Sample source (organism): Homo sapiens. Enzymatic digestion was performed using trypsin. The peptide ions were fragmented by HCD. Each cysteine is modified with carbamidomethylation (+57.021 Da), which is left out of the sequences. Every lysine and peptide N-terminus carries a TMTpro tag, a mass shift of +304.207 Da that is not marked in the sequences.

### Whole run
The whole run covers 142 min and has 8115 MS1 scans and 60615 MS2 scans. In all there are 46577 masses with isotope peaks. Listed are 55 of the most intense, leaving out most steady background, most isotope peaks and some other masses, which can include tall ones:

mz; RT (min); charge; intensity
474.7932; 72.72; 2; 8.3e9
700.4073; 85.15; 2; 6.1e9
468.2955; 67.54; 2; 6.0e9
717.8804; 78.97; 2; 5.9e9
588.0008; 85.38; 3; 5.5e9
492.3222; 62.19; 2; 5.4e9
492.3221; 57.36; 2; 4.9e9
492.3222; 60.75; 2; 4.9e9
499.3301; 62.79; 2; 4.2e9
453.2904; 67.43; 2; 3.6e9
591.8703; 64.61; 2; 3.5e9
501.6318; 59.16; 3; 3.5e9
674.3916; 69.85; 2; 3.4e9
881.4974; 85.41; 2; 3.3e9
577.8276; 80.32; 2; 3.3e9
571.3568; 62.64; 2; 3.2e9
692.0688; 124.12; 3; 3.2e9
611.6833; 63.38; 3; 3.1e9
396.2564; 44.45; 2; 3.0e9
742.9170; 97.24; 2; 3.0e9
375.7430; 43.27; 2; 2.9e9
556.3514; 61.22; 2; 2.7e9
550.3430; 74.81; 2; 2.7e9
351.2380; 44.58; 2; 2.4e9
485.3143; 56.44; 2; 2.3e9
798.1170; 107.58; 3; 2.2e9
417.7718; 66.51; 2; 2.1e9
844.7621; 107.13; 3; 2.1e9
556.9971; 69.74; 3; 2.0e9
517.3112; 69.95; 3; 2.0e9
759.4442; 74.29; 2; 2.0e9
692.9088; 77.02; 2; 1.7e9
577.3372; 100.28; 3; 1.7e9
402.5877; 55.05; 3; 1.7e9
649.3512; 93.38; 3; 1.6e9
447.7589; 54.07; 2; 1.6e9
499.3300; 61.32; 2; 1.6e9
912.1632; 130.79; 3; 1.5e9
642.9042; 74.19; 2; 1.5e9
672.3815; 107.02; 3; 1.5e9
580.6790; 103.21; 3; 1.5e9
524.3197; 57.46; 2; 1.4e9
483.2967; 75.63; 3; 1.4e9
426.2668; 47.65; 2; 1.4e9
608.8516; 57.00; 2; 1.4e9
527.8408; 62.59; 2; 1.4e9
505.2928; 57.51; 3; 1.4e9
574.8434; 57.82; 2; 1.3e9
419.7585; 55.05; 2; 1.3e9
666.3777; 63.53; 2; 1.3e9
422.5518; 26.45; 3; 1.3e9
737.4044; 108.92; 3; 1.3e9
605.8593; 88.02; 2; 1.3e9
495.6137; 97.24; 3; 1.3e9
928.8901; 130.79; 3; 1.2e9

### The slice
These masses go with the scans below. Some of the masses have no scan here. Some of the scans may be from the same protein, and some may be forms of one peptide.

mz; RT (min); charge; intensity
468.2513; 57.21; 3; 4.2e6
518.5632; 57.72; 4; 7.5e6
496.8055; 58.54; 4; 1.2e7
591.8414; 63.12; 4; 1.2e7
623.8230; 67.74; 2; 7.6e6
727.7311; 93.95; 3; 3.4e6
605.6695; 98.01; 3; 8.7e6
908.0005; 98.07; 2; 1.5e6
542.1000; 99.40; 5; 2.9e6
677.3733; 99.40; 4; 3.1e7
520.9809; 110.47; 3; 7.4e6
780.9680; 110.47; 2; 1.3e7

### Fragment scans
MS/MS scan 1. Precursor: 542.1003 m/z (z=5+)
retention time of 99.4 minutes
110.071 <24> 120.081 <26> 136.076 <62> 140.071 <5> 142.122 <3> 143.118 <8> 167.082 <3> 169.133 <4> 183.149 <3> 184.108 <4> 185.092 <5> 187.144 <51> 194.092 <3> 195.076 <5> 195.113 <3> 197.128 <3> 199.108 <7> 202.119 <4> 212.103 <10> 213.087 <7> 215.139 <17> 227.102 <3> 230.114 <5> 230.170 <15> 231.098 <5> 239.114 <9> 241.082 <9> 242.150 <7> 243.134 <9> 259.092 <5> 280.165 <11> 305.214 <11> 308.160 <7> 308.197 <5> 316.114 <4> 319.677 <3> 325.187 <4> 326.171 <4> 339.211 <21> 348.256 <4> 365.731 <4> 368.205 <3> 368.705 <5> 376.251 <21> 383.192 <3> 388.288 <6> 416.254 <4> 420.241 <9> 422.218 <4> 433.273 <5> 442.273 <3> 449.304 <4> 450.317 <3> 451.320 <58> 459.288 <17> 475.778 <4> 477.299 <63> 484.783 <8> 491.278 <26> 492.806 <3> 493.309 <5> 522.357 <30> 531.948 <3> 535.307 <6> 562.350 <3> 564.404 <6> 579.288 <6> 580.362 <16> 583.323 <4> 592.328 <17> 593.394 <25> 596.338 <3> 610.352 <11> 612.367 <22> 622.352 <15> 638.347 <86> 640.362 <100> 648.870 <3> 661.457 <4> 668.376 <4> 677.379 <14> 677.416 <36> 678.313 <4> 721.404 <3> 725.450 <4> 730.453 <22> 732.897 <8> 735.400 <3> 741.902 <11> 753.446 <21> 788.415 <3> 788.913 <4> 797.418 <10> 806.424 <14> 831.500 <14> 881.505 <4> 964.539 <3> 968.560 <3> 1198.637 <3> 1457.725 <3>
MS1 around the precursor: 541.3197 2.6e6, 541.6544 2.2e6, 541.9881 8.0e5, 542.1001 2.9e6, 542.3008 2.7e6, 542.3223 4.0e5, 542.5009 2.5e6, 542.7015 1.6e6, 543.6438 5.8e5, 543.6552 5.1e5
Possible peptides:
- ATYIQTIEEGINTHTHAAK	near certain
From: Supervillin (SVIL, O95425)
Fragment ions:
m/z 110.071: imm H
m/z 136.076: imm Y
m/z 187.144: int TI-CO
m/z 197.128: int TI-H2O
m/z 202.119: int QT-CO
m/z 212.103: int QT-H2O
m/z 215.139: int TI
m/z 230.114: int QT
m/z 231.098: int EE-CO
m/z 239.114: int TH
m/z 241.082: int EE-H2O
m/z 242.150: int IQ
m/z 243.134: int IE
m/z 259.092: int EE
m/z 305.214: cleaved tag
m/z 316.114: int EEG
m/z 348.256: a1
m/z 365.731: y4 2+
m/z 376.251: b1
m/z 416.254: y5 2+
m/z 449.304: a2
m/z 451.320: y1
m/z 459.288: b2-H2O
m/z 475.778: y6-H2O 2+
m/z 477.299: b2
m/z 484.783: y6 2+
m/z 522.357: y2
m/z 535.307: y7 2+
m/z 583.323: y8-H2O 2+
m/z 592.328: y8 2+
m/z 593.394: y3
m/z 612.367: a3
m/z 622.352: b3-H2O
m/z 640.362: b3
m/z 648.870: y9 2+
m/z 668.376: y10-H2O 2+
m/z 677.379: y10 2+
m/z 725.450: a4
m/z 730.453: y4
m/z 732.897: y11-H2O 2+
m/z 741.902: y11 2+
m/z 753.446: b4
m/z 797.418: y12-H2O 2+
m/z 806.424: y12 2+
m/z 831.500: y5
m/z 881.505: b5
m/z 964.539: b6-H2O
m/z 968.560: y6

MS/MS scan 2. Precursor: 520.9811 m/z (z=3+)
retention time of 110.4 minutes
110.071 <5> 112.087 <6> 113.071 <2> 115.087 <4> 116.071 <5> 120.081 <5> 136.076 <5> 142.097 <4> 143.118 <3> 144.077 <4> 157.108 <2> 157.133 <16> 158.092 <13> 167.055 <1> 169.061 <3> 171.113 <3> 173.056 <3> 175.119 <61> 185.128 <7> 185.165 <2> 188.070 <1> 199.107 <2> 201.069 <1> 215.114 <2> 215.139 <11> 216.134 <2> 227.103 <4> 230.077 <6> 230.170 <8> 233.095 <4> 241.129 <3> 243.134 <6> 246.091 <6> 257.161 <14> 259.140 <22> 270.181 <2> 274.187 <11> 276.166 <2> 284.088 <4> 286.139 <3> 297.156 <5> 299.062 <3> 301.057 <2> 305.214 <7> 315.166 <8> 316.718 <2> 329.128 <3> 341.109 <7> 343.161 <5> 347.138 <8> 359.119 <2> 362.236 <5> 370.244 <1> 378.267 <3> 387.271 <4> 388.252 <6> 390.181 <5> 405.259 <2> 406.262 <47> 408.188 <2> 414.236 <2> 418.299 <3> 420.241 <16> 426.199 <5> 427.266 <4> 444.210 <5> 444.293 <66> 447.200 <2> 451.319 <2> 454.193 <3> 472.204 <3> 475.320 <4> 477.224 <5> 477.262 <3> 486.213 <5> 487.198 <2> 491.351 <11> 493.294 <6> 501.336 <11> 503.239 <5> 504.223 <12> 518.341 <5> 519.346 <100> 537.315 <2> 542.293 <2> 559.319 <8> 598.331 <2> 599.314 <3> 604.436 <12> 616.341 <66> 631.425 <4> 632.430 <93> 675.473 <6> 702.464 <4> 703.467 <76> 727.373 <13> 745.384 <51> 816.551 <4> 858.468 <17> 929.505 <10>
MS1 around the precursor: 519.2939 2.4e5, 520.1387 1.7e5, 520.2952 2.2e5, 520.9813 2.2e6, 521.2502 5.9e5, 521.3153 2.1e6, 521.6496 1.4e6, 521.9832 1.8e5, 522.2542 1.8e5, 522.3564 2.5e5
Possible peptides:
- TLLALEGDGLVR	near certain
From: Supervillin (SVIL, O95425)
Fragment ions:
m/z 112.087: imm R-NH3
m/z 143.118: int GL-CO
m/z 157.108: y1-H2O
m/z 157.133: int LA-CO
m/z 158.092: y1-NH3
m/z 171.113: int GL
m/z 173.056: int GD
m/z 175.119: y1
m/z 185.128: int LA
m/z 215.139: int LE-CO
m/z 230.077: int GDG
m/z 243.134: int LE
m/z 257.161: y2-NH3
m/z 270.181: int GLV
m/z 274.187: y2
m/z 286.139: int DGL
m/z 305.214: cleaved tag
m/z 343.161: int GDGL
m/z 359.119: int EGDG
m/z 370.244: y3-NH3
m/z 378.267: a1
m/z 387.271: y3
m/z 406.262: b1
m/z 427.266: y4-NH3
m/z 444.293: y4
m/z 491.351: a2
m/z 501.336: b2-H2O
m/z 519.346: b2
m/z 542.293: y5-NH3
m/z 559.319: y5
m/z 598.331: y6-H2O
m/z 599.314: y6-NH3
m/z 604.436: a3
m/z 616.341: y6
m/z 632.430: b3
m/z 675.473: a4
m/z 703.467: b4
m/z 727.373: y7-H2O
m/z 745.384: y7
m/z 816.551: b5
m/z 858.468: y8
m/z 929.505: y9

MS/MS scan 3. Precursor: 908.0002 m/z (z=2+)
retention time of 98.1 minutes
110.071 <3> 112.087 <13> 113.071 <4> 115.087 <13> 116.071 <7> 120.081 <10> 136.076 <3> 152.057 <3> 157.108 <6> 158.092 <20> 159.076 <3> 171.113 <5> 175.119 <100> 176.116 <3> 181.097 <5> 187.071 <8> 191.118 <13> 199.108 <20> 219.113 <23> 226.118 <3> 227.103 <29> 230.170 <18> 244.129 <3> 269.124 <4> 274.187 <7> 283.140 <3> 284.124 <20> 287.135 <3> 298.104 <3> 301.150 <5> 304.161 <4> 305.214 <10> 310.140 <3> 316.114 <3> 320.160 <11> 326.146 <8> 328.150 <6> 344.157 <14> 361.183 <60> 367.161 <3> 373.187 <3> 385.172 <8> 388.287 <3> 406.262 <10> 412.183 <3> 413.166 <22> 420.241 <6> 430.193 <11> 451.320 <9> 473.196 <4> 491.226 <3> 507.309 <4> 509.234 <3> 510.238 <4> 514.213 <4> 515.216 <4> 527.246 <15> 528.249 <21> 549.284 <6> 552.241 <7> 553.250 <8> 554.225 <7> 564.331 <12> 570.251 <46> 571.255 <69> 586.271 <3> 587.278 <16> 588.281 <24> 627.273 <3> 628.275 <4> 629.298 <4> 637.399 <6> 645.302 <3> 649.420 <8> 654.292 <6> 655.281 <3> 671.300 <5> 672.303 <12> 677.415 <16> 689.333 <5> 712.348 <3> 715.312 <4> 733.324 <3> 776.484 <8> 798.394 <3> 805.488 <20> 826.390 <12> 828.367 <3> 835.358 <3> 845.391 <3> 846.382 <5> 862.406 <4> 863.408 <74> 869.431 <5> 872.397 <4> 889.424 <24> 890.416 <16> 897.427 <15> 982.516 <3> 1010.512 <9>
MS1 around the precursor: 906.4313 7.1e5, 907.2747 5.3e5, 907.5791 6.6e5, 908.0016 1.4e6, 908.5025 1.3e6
Possible peptides:
- DEYNALPAWK	very likely
From: Supervillin (SVIL, O95425)
Fragment ions:
m/z 136.076: imm Y
m/z 305.214: cleaved tag
m/z 420.241: b1
m/z 451.320: y1
m/z 549.284: b2
m/z 637.399: y2
m/z 712.348: b3
m/z 798.394: a4
m/z 805.488: y4
m/z 826.390: b4
m/z 869.431: a5
m/z 897.427: b5
m/z 982.516: a6
m/z 1010.512: b6

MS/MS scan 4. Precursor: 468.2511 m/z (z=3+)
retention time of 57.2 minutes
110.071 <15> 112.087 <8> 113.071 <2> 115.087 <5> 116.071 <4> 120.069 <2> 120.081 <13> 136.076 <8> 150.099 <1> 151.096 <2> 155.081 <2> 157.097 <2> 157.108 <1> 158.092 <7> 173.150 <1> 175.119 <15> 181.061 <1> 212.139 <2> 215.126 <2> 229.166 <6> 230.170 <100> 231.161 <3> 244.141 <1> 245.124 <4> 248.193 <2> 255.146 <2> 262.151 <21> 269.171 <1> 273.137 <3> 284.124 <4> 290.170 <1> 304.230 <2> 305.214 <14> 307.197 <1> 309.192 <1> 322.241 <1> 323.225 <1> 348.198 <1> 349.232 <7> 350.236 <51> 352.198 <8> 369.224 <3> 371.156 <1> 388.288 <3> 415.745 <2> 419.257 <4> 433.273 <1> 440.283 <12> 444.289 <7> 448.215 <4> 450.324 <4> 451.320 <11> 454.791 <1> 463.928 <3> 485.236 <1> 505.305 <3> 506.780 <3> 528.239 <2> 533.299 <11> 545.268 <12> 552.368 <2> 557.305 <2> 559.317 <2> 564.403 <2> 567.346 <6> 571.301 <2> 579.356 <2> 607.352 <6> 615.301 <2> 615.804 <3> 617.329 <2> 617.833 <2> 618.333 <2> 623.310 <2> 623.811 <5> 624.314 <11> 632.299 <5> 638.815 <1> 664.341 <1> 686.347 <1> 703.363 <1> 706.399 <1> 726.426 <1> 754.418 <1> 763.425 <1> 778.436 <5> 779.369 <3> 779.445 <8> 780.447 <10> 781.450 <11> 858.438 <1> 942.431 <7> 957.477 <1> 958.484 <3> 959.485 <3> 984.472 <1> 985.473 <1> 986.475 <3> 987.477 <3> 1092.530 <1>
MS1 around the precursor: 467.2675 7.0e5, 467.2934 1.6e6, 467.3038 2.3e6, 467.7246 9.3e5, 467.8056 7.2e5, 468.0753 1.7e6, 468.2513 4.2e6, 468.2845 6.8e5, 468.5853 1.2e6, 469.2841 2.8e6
Possible peptides:
- RYFSPGESR	near certain
From: Supervillin (SVIL, O95425)
Fragment ions:
m/z 112.087: imm R-NH3
m/z 120.081: imm F
m/z 136.076: imm Y
m/z 157.108: y1-H2O
m/z 158.092: y1-NH3
m/z 175.119: y1
m/z 231.161: b1 2+
m/z 244.141: y2-H2O
m/z 245.124: y2-NH3
m/z 262.151: y2
m/z 273.137: y5 2+
m/z 284.124: int PGE
m/z 305.214: cleaved tag
m/z 371.156: int SPGE
m/z 448.215: y4
m/z 506.780: b6 2+
m/z 528.239: y5-NH3
m/z 545.268: y5
m/z 571.301: b7 2+
m/z 607.352: b2-NH3
m/z 632.299: y6
m/z 754.418: b3-NH3
m/z 779.369: y7
m/z 942.431: y8

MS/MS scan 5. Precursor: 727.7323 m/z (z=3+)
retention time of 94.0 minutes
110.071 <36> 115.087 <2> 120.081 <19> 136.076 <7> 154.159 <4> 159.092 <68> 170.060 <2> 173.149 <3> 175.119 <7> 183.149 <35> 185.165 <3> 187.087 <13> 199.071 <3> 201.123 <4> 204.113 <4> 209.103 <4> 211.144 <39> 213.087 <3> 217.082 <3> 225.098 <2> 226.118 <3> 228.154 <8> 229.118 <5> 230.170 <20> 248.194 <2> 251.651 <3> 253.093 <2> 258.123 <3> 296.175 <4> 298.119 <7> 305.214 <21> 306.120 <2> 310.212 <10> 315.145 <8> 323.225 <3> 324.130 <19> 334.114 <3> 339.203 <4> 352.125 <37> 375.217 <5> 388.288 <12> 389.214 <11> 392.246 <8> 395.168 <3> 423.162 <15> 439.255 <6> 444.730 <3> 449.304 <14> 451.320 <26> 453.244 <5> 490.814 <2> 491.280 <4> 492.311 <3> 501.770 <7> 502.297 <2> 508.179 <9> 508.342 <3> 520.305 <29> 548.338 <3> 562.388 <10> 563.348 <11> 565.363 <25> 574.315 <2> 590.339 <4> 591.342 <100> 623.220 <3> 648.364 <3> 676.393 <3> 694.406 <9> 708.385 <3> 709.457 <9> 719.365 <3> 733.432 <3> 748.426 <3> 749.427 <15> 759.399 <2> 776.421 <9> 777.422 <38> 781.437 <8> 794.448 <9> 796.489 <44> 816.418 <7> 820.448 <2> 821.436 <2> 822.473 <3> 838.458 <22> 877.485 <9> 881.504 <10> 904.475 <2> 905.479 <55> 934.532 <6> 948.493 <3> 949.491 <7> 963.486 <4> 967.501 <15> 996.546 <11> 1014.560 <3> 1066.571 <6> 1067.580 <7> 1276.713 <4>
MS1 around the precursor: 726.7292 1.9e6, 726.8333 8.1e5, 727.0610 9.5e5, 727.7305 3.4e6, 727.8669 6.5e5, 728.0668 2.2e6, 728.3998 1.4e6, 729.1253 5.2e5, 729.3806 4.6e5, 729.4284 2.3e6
Possible peptides:
- SQAWQPLVEGSENK	near certain
From: Supervillin (SVIL, O95425)
Fragment ions:
m/z 159.092: imm W
m/z 183.149: int PL-CO
m/z 199.071: int SE-H2O
m/z 201.123: int VE-CO
m/z 211.144: int PL
m/z 217.082: int SE
m/z 226.118: int QP
m/z 229.118: int VE
m/z 258.123: int AW
m/z 305.214: cleaved tag
m/z 310.212: int PLV
m/z 315.145: int WQ
m/z 339.203: int QPL
m/z 392.246: b1
m/z 439.255: int PLVE
m/z 451.320: y1
m/z 492.311: a2
m/z 502.297: b2-H2O
m/z 520.305: b2
m/z 548.338: y2-NH3
m/z 563.348: a3
m/z 565.363: y2
m/z 574.315: b3-NH3
m/z 591.342: b3
m/z 676.393: y3-H2O
m/z 694.406: y3
m/z 749.427: a4
m/z 777.422: b4
m/z 781.437: y4
m/z 820.448: y5-H2O
m/z 821.436: y5-NH3
m/z 838.458: y5
m/z 877.485: a5
m/z 905.479: b5
m/z 949.491: y6-H2O
m/z 967.501: y6
m/z 1066.571: y7
m/z 1067.580: y7 isotope
m/z 1276.713: y9

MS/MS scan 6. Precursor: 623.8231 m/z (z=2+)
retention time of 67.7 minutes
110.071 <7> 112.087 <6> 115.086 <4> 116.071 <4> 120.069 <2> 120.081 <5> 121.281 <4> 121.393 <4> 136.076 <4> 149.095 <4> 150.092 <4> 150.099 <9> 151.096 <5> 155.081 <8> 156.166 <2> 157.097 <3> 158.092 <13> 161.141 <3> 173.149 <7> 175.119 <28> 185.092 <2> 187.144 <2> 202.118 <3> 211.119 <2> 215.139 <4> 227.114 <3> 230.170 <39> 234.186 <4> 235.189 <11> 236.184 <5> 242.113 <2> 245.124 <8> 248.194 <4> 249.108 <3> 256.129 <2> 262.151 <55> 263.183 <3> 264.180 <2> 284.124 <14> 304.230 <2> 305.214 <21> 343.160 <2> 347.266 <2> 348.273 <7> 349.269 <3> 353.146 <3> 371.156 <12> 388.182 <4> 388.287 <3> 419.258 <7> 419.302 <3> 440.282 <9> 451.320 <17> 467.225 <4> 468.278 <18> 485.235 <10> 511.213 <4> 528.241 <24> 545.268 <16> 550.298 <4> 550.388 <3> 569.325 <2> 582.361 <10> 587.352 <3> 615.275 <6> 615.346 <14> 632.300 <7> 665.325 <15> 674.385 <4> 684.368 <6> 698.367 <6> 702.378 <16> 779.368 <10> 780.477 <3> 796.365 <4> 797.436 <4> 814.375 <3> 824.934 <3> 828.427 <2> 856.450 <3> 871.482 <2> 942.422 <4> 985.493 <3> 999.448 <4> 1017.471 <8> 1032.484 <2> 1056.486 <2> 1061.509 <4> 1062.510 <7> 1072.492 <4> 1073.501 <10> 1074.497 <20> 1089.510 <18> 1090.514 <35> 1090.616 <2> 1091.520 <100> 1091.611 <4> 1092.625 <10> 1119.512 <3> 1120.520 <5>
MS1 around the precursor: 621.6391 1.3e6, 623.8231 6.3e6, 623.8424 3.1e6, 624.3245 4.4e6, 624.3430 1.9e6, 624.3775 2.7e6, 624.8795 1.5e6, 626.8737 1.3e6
Against scan 4, the neutral mass is about 156.10 Da lighter. The peaks in common include that scan's y1, y2, y5, y6 and y7.
Possible peptides:
- YFSPGESR	near certain
From: Supervillin (SVIL, O95425)
Fragment ions:
m/z 112.087: imm R-NH3
m/z 120.081: imm F
m/z 136.076: imm Y
m/z 158.092: y1-NH3
m/z 175.119: y1
m/z 242.113: int SPG
m/z 245.124: y2-NH3
m/z 262.151: y2
m/z 284.124: int PGE
m/z 305.214: cleaved tag
m/z 371.156: int SPGE
m/z 440.282: a1
m/z 468.278: b1
m/z 528.241: y5-NH3
m/z 545.268: y5
m/z 587.352: a2
m/z 615.275: y6-NH3
m/z 615.346: b2
m/z 632.300: y6
m/z 674.385: a3
m/z 684.368: b3-H2O
m/z 702.378: b3
m/z 779.368: y7
m/z 856.450: b5
m/z 985.493: b6

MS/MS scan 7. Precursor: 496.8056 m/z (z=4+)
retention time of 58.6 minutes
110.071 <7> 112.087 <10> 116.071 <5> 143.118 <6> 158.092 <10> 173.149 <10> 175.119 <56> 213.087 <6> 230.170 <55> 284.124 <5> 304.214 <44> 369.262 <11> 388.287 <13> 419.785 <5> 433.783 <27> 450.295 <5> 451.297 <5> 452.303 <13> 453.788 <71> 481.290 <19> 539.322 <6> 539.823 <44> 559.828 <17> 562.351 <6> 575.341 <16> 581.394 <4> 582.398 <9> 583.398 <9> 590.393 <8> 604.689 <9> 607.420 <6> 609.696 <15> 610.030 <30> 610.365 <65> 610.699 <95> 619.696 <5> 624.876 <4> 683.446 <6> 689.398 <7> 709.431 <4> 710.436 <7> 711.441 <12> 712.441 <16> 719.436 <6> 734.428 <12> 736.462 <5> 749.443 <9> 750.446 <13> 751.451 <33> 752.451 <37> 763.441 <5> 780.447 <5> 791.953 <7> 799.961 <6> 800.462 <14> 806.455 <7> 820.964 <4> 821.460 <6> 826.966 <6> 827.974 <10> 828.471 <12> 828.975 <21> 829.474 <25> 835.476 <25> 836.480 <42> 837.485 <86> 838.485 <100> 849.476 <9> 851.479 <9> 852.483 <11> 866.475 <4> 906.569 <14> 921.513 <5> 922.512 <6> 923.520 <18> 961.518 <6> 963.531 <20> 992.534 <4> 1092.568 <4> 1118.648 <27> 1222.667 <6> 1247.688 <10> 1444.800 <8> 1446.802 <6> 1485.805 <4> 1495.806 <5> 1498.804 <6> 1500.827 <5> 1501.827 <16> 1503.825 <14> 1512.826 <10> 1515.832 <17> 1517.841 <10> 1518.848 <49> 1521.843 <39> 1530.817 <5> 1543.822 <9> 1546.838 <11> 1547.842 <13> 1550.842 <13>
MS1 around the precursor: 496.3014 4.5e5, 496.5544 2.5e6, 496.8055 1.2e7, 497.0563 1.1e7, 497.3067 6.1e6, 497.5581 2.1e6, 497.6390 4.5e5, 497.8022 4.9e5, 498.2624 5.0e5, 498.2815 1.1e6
Possible peptides:
- KEPDAVEKR	near certain
From: Supervillin (SVIL, O95425)
Fragment ions:
m/z 112.087: imm R-NH3
m/z 158.092: y1-NH3
m/z 175.119: y1
m/z 284.124: int PDA
m/z 304.214: y2 2+
m/z 369.262: b1 2+
m/z 433.783: b2 2+
m/z 453.788: y5 2+
m/z 539.823: b4 2+
m/z 559.828: y7 2+
m/z 575.341: b5 2+
m/z 590.393: y2-NH3
m/z 607.420: y2
m/z 624.876: b6 2+
m/z 689.398: b7 2+
m/z 719.436: y3-NH3
m/z 736.462: y3
m/z 906.569: y5
m/z 1118.648: y7
m/z 1247.688: y8

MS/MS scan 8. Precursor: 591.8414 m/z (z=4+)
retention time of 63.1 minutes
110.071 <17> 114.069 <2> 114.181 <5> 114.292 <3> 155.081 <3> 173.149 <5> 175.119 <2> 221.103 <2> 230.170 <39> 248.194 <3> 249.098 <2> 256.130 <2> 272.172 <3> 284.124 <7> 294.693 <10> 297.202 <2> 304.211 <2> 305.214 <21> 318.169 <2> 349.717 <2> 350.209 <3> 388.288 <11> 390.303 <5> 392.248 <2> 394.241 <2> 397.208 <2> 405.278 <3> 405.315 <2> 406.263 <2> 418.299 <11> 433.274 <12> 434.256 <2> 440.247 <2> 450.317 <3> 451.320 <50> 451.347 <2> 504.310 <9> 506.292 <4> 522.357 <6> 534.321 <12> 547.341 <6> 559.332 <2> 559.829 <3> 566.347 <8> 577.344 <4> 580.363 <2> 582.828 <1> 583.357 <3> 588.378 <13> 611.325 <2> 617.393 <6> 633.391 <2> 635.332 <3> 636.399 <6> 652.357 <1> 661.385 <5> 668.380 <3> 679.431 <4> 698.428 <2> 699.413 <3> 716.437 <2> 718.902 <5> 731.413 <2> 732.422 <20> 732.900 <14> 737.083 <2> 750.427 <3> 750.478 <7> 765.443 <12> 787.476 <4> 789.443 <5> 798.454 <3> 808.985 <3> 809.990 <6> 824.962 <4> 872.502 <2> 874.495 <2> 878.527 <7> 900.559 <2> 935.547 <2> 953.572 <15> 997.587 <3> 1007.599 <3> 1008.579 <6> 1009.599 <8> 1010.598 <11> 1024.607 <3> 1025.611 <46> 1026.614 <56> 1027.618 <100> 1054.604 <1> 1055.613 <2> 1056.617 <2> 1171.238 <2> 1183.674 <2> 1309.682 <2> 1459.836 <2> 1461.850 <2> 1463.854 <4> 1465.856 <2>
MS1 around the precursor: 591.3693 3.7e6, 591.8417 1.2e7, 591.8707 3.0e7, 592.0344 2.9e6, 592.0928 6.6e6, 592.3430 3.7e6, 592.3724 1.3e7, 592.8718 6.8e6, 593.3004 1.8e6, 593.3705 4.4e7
Possible peptides:
- SNEKNPGELAQHK	near certain
From: Supervillin (SVIL, O95425)
Fragment ions:
m/z 110.071: imm H
m/z 284.124: int PGE
m/z 294.693: y2 2+
m/z 305.214: cleaved tag
m/z 350.209: y3-NH3 2+
m/z 392.248: b1
m/z 394.241: y4 2+
m/z 397.208: int PGEL
m/z 451.320: y1
m/z 506.292: b2
m/z 534.321: b4 2+
m/z 577.344: y10 3+
m/z 582.828: b5-NH3 2+
m/z 588.378: y2
m/z 635.332: b3
m/z 668.380: b7 2+
m/z 698.428: y3-H2O
m/z 699.413: y3-NH3
m/z 716.437: y3
m/z 732.900: b8 2+
m/z 787.476: y4
m/z 789.443: b9 2+
m/z 824.962: b10 2+
m/z 900.559: y5
m/z 1183.674: y8

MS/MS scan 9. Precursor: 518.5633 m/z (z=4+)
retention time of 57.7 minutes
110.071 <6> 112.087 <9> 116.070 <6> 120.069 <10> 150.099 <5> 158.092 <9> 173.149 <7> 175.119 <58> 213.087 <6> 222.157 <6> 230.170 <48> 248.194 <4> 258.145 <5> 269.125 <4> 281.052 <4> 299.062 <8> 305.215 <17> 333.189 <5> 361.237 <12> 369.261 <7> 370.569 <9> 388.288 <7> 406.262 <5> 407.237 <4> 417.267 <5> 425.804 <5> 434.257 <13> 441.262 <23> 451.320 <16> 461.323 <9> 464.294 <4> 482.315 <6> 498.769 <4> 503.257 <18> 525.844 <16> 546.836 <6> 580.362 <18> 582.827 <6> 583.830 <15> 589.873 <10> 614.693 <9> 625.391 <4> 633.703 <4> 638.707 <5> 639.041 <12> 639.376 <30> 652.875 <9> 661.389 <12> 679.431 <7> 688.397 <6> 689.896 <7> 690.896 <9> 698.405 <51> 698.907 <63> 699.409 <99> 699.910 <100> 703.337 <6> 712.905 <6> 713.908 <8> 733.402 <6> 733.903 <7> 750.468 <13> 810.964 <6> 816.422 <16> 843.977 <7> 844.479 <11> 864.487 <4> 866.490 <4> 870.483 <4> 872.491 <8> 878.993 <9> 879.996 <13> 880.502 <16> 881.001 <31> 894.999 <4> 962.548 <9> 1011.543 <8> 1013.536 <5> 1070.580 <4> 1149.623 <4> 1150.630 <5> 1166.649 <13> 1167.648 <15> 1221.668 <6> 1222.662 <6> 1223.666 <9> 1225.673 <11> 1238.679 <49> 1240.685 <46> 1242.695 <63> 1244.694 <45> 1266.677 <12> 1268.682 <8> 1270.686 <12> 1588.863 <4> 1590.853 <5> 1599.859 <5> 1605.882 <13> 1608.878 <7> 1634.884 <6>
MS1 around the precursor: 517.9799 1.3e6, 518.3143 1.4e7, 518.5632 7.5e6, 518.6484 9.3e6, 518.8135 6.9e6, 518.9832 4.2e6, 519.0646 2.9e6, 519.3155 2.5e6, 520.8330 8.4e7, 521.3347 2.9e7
Possible peptides:
- SRKEPDAVEK	very likely
From: Supervillin (SVIL, O95425)
Fragment ions:
m/z 112.087: imm R-NH3
m/z 305.215: cleaved tag
m/z 370.569: b4 3+
m/z 441.262: b6 3+
m/z 451.320: y1
m/z 482.315: b3-NH3 2+
m/z 546.836: b4-NH3 2+
m/z 580.362: y2
m/z 652.875: b6-NH3 2+
m/z 661.389: b6 2+
m/z 679.431: y3
m/z 688.397: b7-NH3 2+
m/z 750.468: y4
m/z 810.964: b9 2+
m/z 962.548: y6

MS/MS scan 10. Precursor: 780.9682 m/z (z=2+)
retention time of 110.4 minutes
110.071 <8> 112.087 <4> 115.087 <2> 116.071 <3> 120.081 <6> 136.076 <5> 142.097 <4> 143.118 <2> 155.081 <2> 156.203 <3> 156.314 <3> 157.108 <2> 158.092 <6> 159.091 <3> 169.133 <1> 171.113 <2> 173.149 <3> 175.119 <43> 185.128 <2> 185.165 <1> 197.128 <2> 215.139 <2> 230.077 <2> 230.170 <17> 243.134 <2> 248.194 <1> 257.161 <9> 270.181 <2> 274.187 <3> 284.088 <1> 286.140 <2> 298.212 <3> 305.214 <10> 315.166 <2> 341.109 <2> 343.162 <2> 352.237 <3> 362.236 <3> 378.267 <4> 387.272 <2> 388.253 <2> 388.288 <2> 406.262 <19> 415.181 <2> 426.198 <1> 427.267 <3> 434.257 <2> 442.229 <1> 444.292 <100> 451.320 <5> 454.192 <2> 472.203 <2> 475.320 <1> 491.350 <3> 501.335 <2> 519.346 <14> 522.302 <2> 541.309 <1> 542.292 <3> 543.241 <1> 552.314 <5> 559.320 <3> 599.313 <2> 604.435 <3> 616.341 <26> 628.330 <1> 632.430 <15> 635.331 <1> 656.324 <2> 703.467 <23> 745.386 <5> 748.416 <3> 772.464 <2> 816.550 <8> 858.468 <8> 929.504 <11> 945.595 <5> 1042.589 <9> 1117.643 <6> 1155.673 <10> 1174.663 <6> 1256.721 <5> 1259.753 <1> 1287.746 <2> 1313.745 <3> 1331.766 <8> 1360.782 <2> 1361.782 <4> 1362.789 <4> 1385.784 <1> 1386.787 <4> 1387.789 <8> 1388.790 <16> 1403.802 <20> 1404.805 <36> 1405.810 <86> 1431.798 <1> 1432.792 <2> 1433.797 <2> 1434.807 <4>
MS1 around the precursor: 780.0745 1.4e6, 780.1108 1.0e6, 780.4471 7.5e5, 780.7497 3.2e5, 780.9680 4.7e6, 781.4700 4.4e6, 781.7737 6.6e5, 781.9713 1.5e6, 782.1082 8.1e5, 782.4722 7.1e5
The same neutral mass as scan 2, at another charge and at about the same time. The peaks in common include that scan's y2, y3, y4, y5, y6, y7, y8 and y9.
Possible peptides:
- TLLALEGDGLVR	near certain
From: Supervillin (SVIL, O95425)
Fragment ions:
m/z 112.087: imm R-NH3
m/z 143.118: int GL-CO
m/z 157.108: y1-H2O
m/z 158.092: y1-NH3
m/z 171.113: int GL
m/z 175.119: y1
m/z 185.128: int LA
m/z 215.139: int LE-CO
m/z 230.077: int GDG
m/z 243.134: int LE
m/z 257.161: y2-NH3
m/z 270.181: int GLV
m/z 274.187: y2
m/z 286.140: int DGL
m/z 298.212: int LLA
m/z 305.214: cleaved tag
m/z 343.162: int GDGL
m/z 378.267: a1
m/z 387.272: y3
m/z 406.262: b1
m/z 415.181: int LEGD
m/z 427.267: y4-NH3
m/z 444.292: y4
m/z 491.350: a2
m/z 501.335: b2-H2O
m/z 519.346: b2
m/z 541.309: y5-H2O
m/z 542.292: y5-NH3
m/z 559.320: y5
m/z 599.313: y6-NH3
m/z 604.435: a3
m/z 616.341: y6
m/z 632.430: b3
m/z 703.467: b4
m/z 745.386: y7
m/z 816.550: b5
m/z 858.468: y8
m/z 929.504: y9
m/z 945.595: b6
m/z 1042.589: y10
m/z 1117.643: b8
m/z 1155.673: y11
m/z 1174.663: b9
m/z 1259.753: a10
m/z 1287.746: b10

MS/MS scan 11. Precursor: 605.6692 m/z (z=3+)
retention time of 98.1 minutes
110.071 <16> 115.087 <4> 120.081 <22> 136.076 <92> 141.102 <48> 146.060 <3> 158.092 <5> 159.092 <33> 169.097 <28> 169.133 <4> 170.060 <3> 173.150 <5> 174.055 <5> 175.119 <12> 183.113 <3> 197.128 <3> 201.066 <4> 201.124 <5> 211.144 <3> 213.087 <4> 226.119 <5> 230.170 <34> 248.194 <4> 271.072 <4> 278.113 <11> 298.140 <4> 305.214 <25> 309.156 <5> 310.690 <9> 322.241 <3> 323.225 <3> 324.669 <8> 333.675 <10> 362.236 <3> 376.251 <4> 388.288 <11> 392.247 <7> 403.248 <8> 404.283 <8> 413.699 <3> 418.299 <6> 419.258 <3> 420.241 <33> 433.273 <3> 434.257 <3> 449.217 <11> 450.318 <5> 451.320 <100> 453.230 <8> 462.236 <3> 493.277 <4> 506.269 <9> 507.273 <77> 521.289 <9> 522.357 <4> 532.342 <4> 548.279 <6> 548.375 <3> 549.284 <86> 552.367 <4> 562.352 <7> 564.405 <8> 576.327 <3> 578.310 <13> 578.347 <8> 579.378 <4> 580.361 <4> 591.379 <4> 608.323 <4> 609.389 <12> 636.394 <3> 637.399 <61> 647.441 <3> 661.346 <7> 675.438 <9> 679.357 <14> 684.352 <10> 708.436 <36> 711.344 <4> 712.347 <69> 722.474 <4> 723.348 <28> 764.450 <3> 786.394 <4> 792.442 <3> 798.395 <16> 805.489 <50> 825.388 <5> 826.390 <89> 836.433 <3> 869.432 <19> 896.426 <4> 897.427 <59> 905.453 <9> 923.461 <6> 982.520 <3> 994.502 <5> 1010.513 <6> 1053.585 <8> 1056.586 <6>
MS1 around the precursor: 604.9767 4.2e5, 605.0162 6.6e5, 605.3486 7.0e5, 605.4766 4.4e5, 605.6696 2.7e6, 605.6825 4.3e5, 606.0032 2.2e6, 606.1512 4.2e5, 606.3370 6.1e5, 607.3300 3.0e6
The same neutral mass as scan 3, in a different charge state and at about the same time. Shared peaks include scan 3's b2, b3, b4, b5, b6, y1, y2 and y4.
Possible peptides:
- DEYNALPAWK	near certain
From: Supervillin (SVIL, O95425)
Fragment ions:
m/z 136.076: imm Y
m/z 141.102: int PA-CO
m/z 159.092: imm W
m/z 169.097: int PA
m/z 211.144: int LP
m/z 278.113: int YN
m/z 305.214: cleaved tag
m/z 310.690: y2-NH3 2+
m/z 392.247: a1
m/z 403.248: y4 2+
m/z 420.241: b1
m/z 451.320: y1
m/z 462.236: int YNAL
m/z 521.289: a2
m/z 549.284: b2
m/z 637.399: y2
m/z 684.352: a3
m/z 708.436: y3
m/z 712.347: b3
m/z 798.395: a4
m/z 805.489: y4
m/z 826.390: b4
m/z 869.432: a5
m/z 897.427: b5
m/z 982.520: a6
m/z 1010.513: b6
Probable second peptide in the scan: DSTDISAVLGTK [z=3] - b2 507.273, y2 552.367, b3 608.323, y3 609.389, y4 722.474, b4 723.348, b5 836.433, b6 923.461, b7 994.502

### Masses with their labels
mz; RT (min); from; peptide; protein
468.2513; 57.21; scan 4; RYFSPGESR; SVIL
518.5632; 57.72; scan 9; SRKEPDAVEK; SVIL
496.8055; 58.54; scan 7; KEPDAVEKR; SVIL
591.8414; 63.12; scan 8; SNEKNPGELAQHK; SVIL
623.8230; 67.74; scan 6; YFSPGESR; SVIL
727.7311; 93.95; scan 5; SQAWQPLVEGSENK; SVIL
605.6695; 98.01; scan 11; DEYNALPAWK; SVIL
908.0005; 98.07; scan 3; DEYNALPAWK; SVIL
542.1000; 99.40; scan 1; ATYIQTIEEGINTHTHAAK; SVIL
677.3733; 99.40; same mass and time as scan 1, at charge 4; ATYIQTIEEGINTHTHAAK; SVIL
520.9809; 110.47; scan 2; TLLALEGDGLVR; SVIL
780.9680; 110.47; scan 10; TLLALEGDGLVR; SVIL

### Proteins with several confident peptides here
- Scans 1, 2, 3, 4, 5, 6, 7, 8, 9, 10 and 11: 9 peptides of Supervillin (SVIL, O95425). These scans cover residues 139-149, 455-466, 641-649, 928-941, 1513-1531, 1688-1700 and 2194-2203 of its 2214 residues.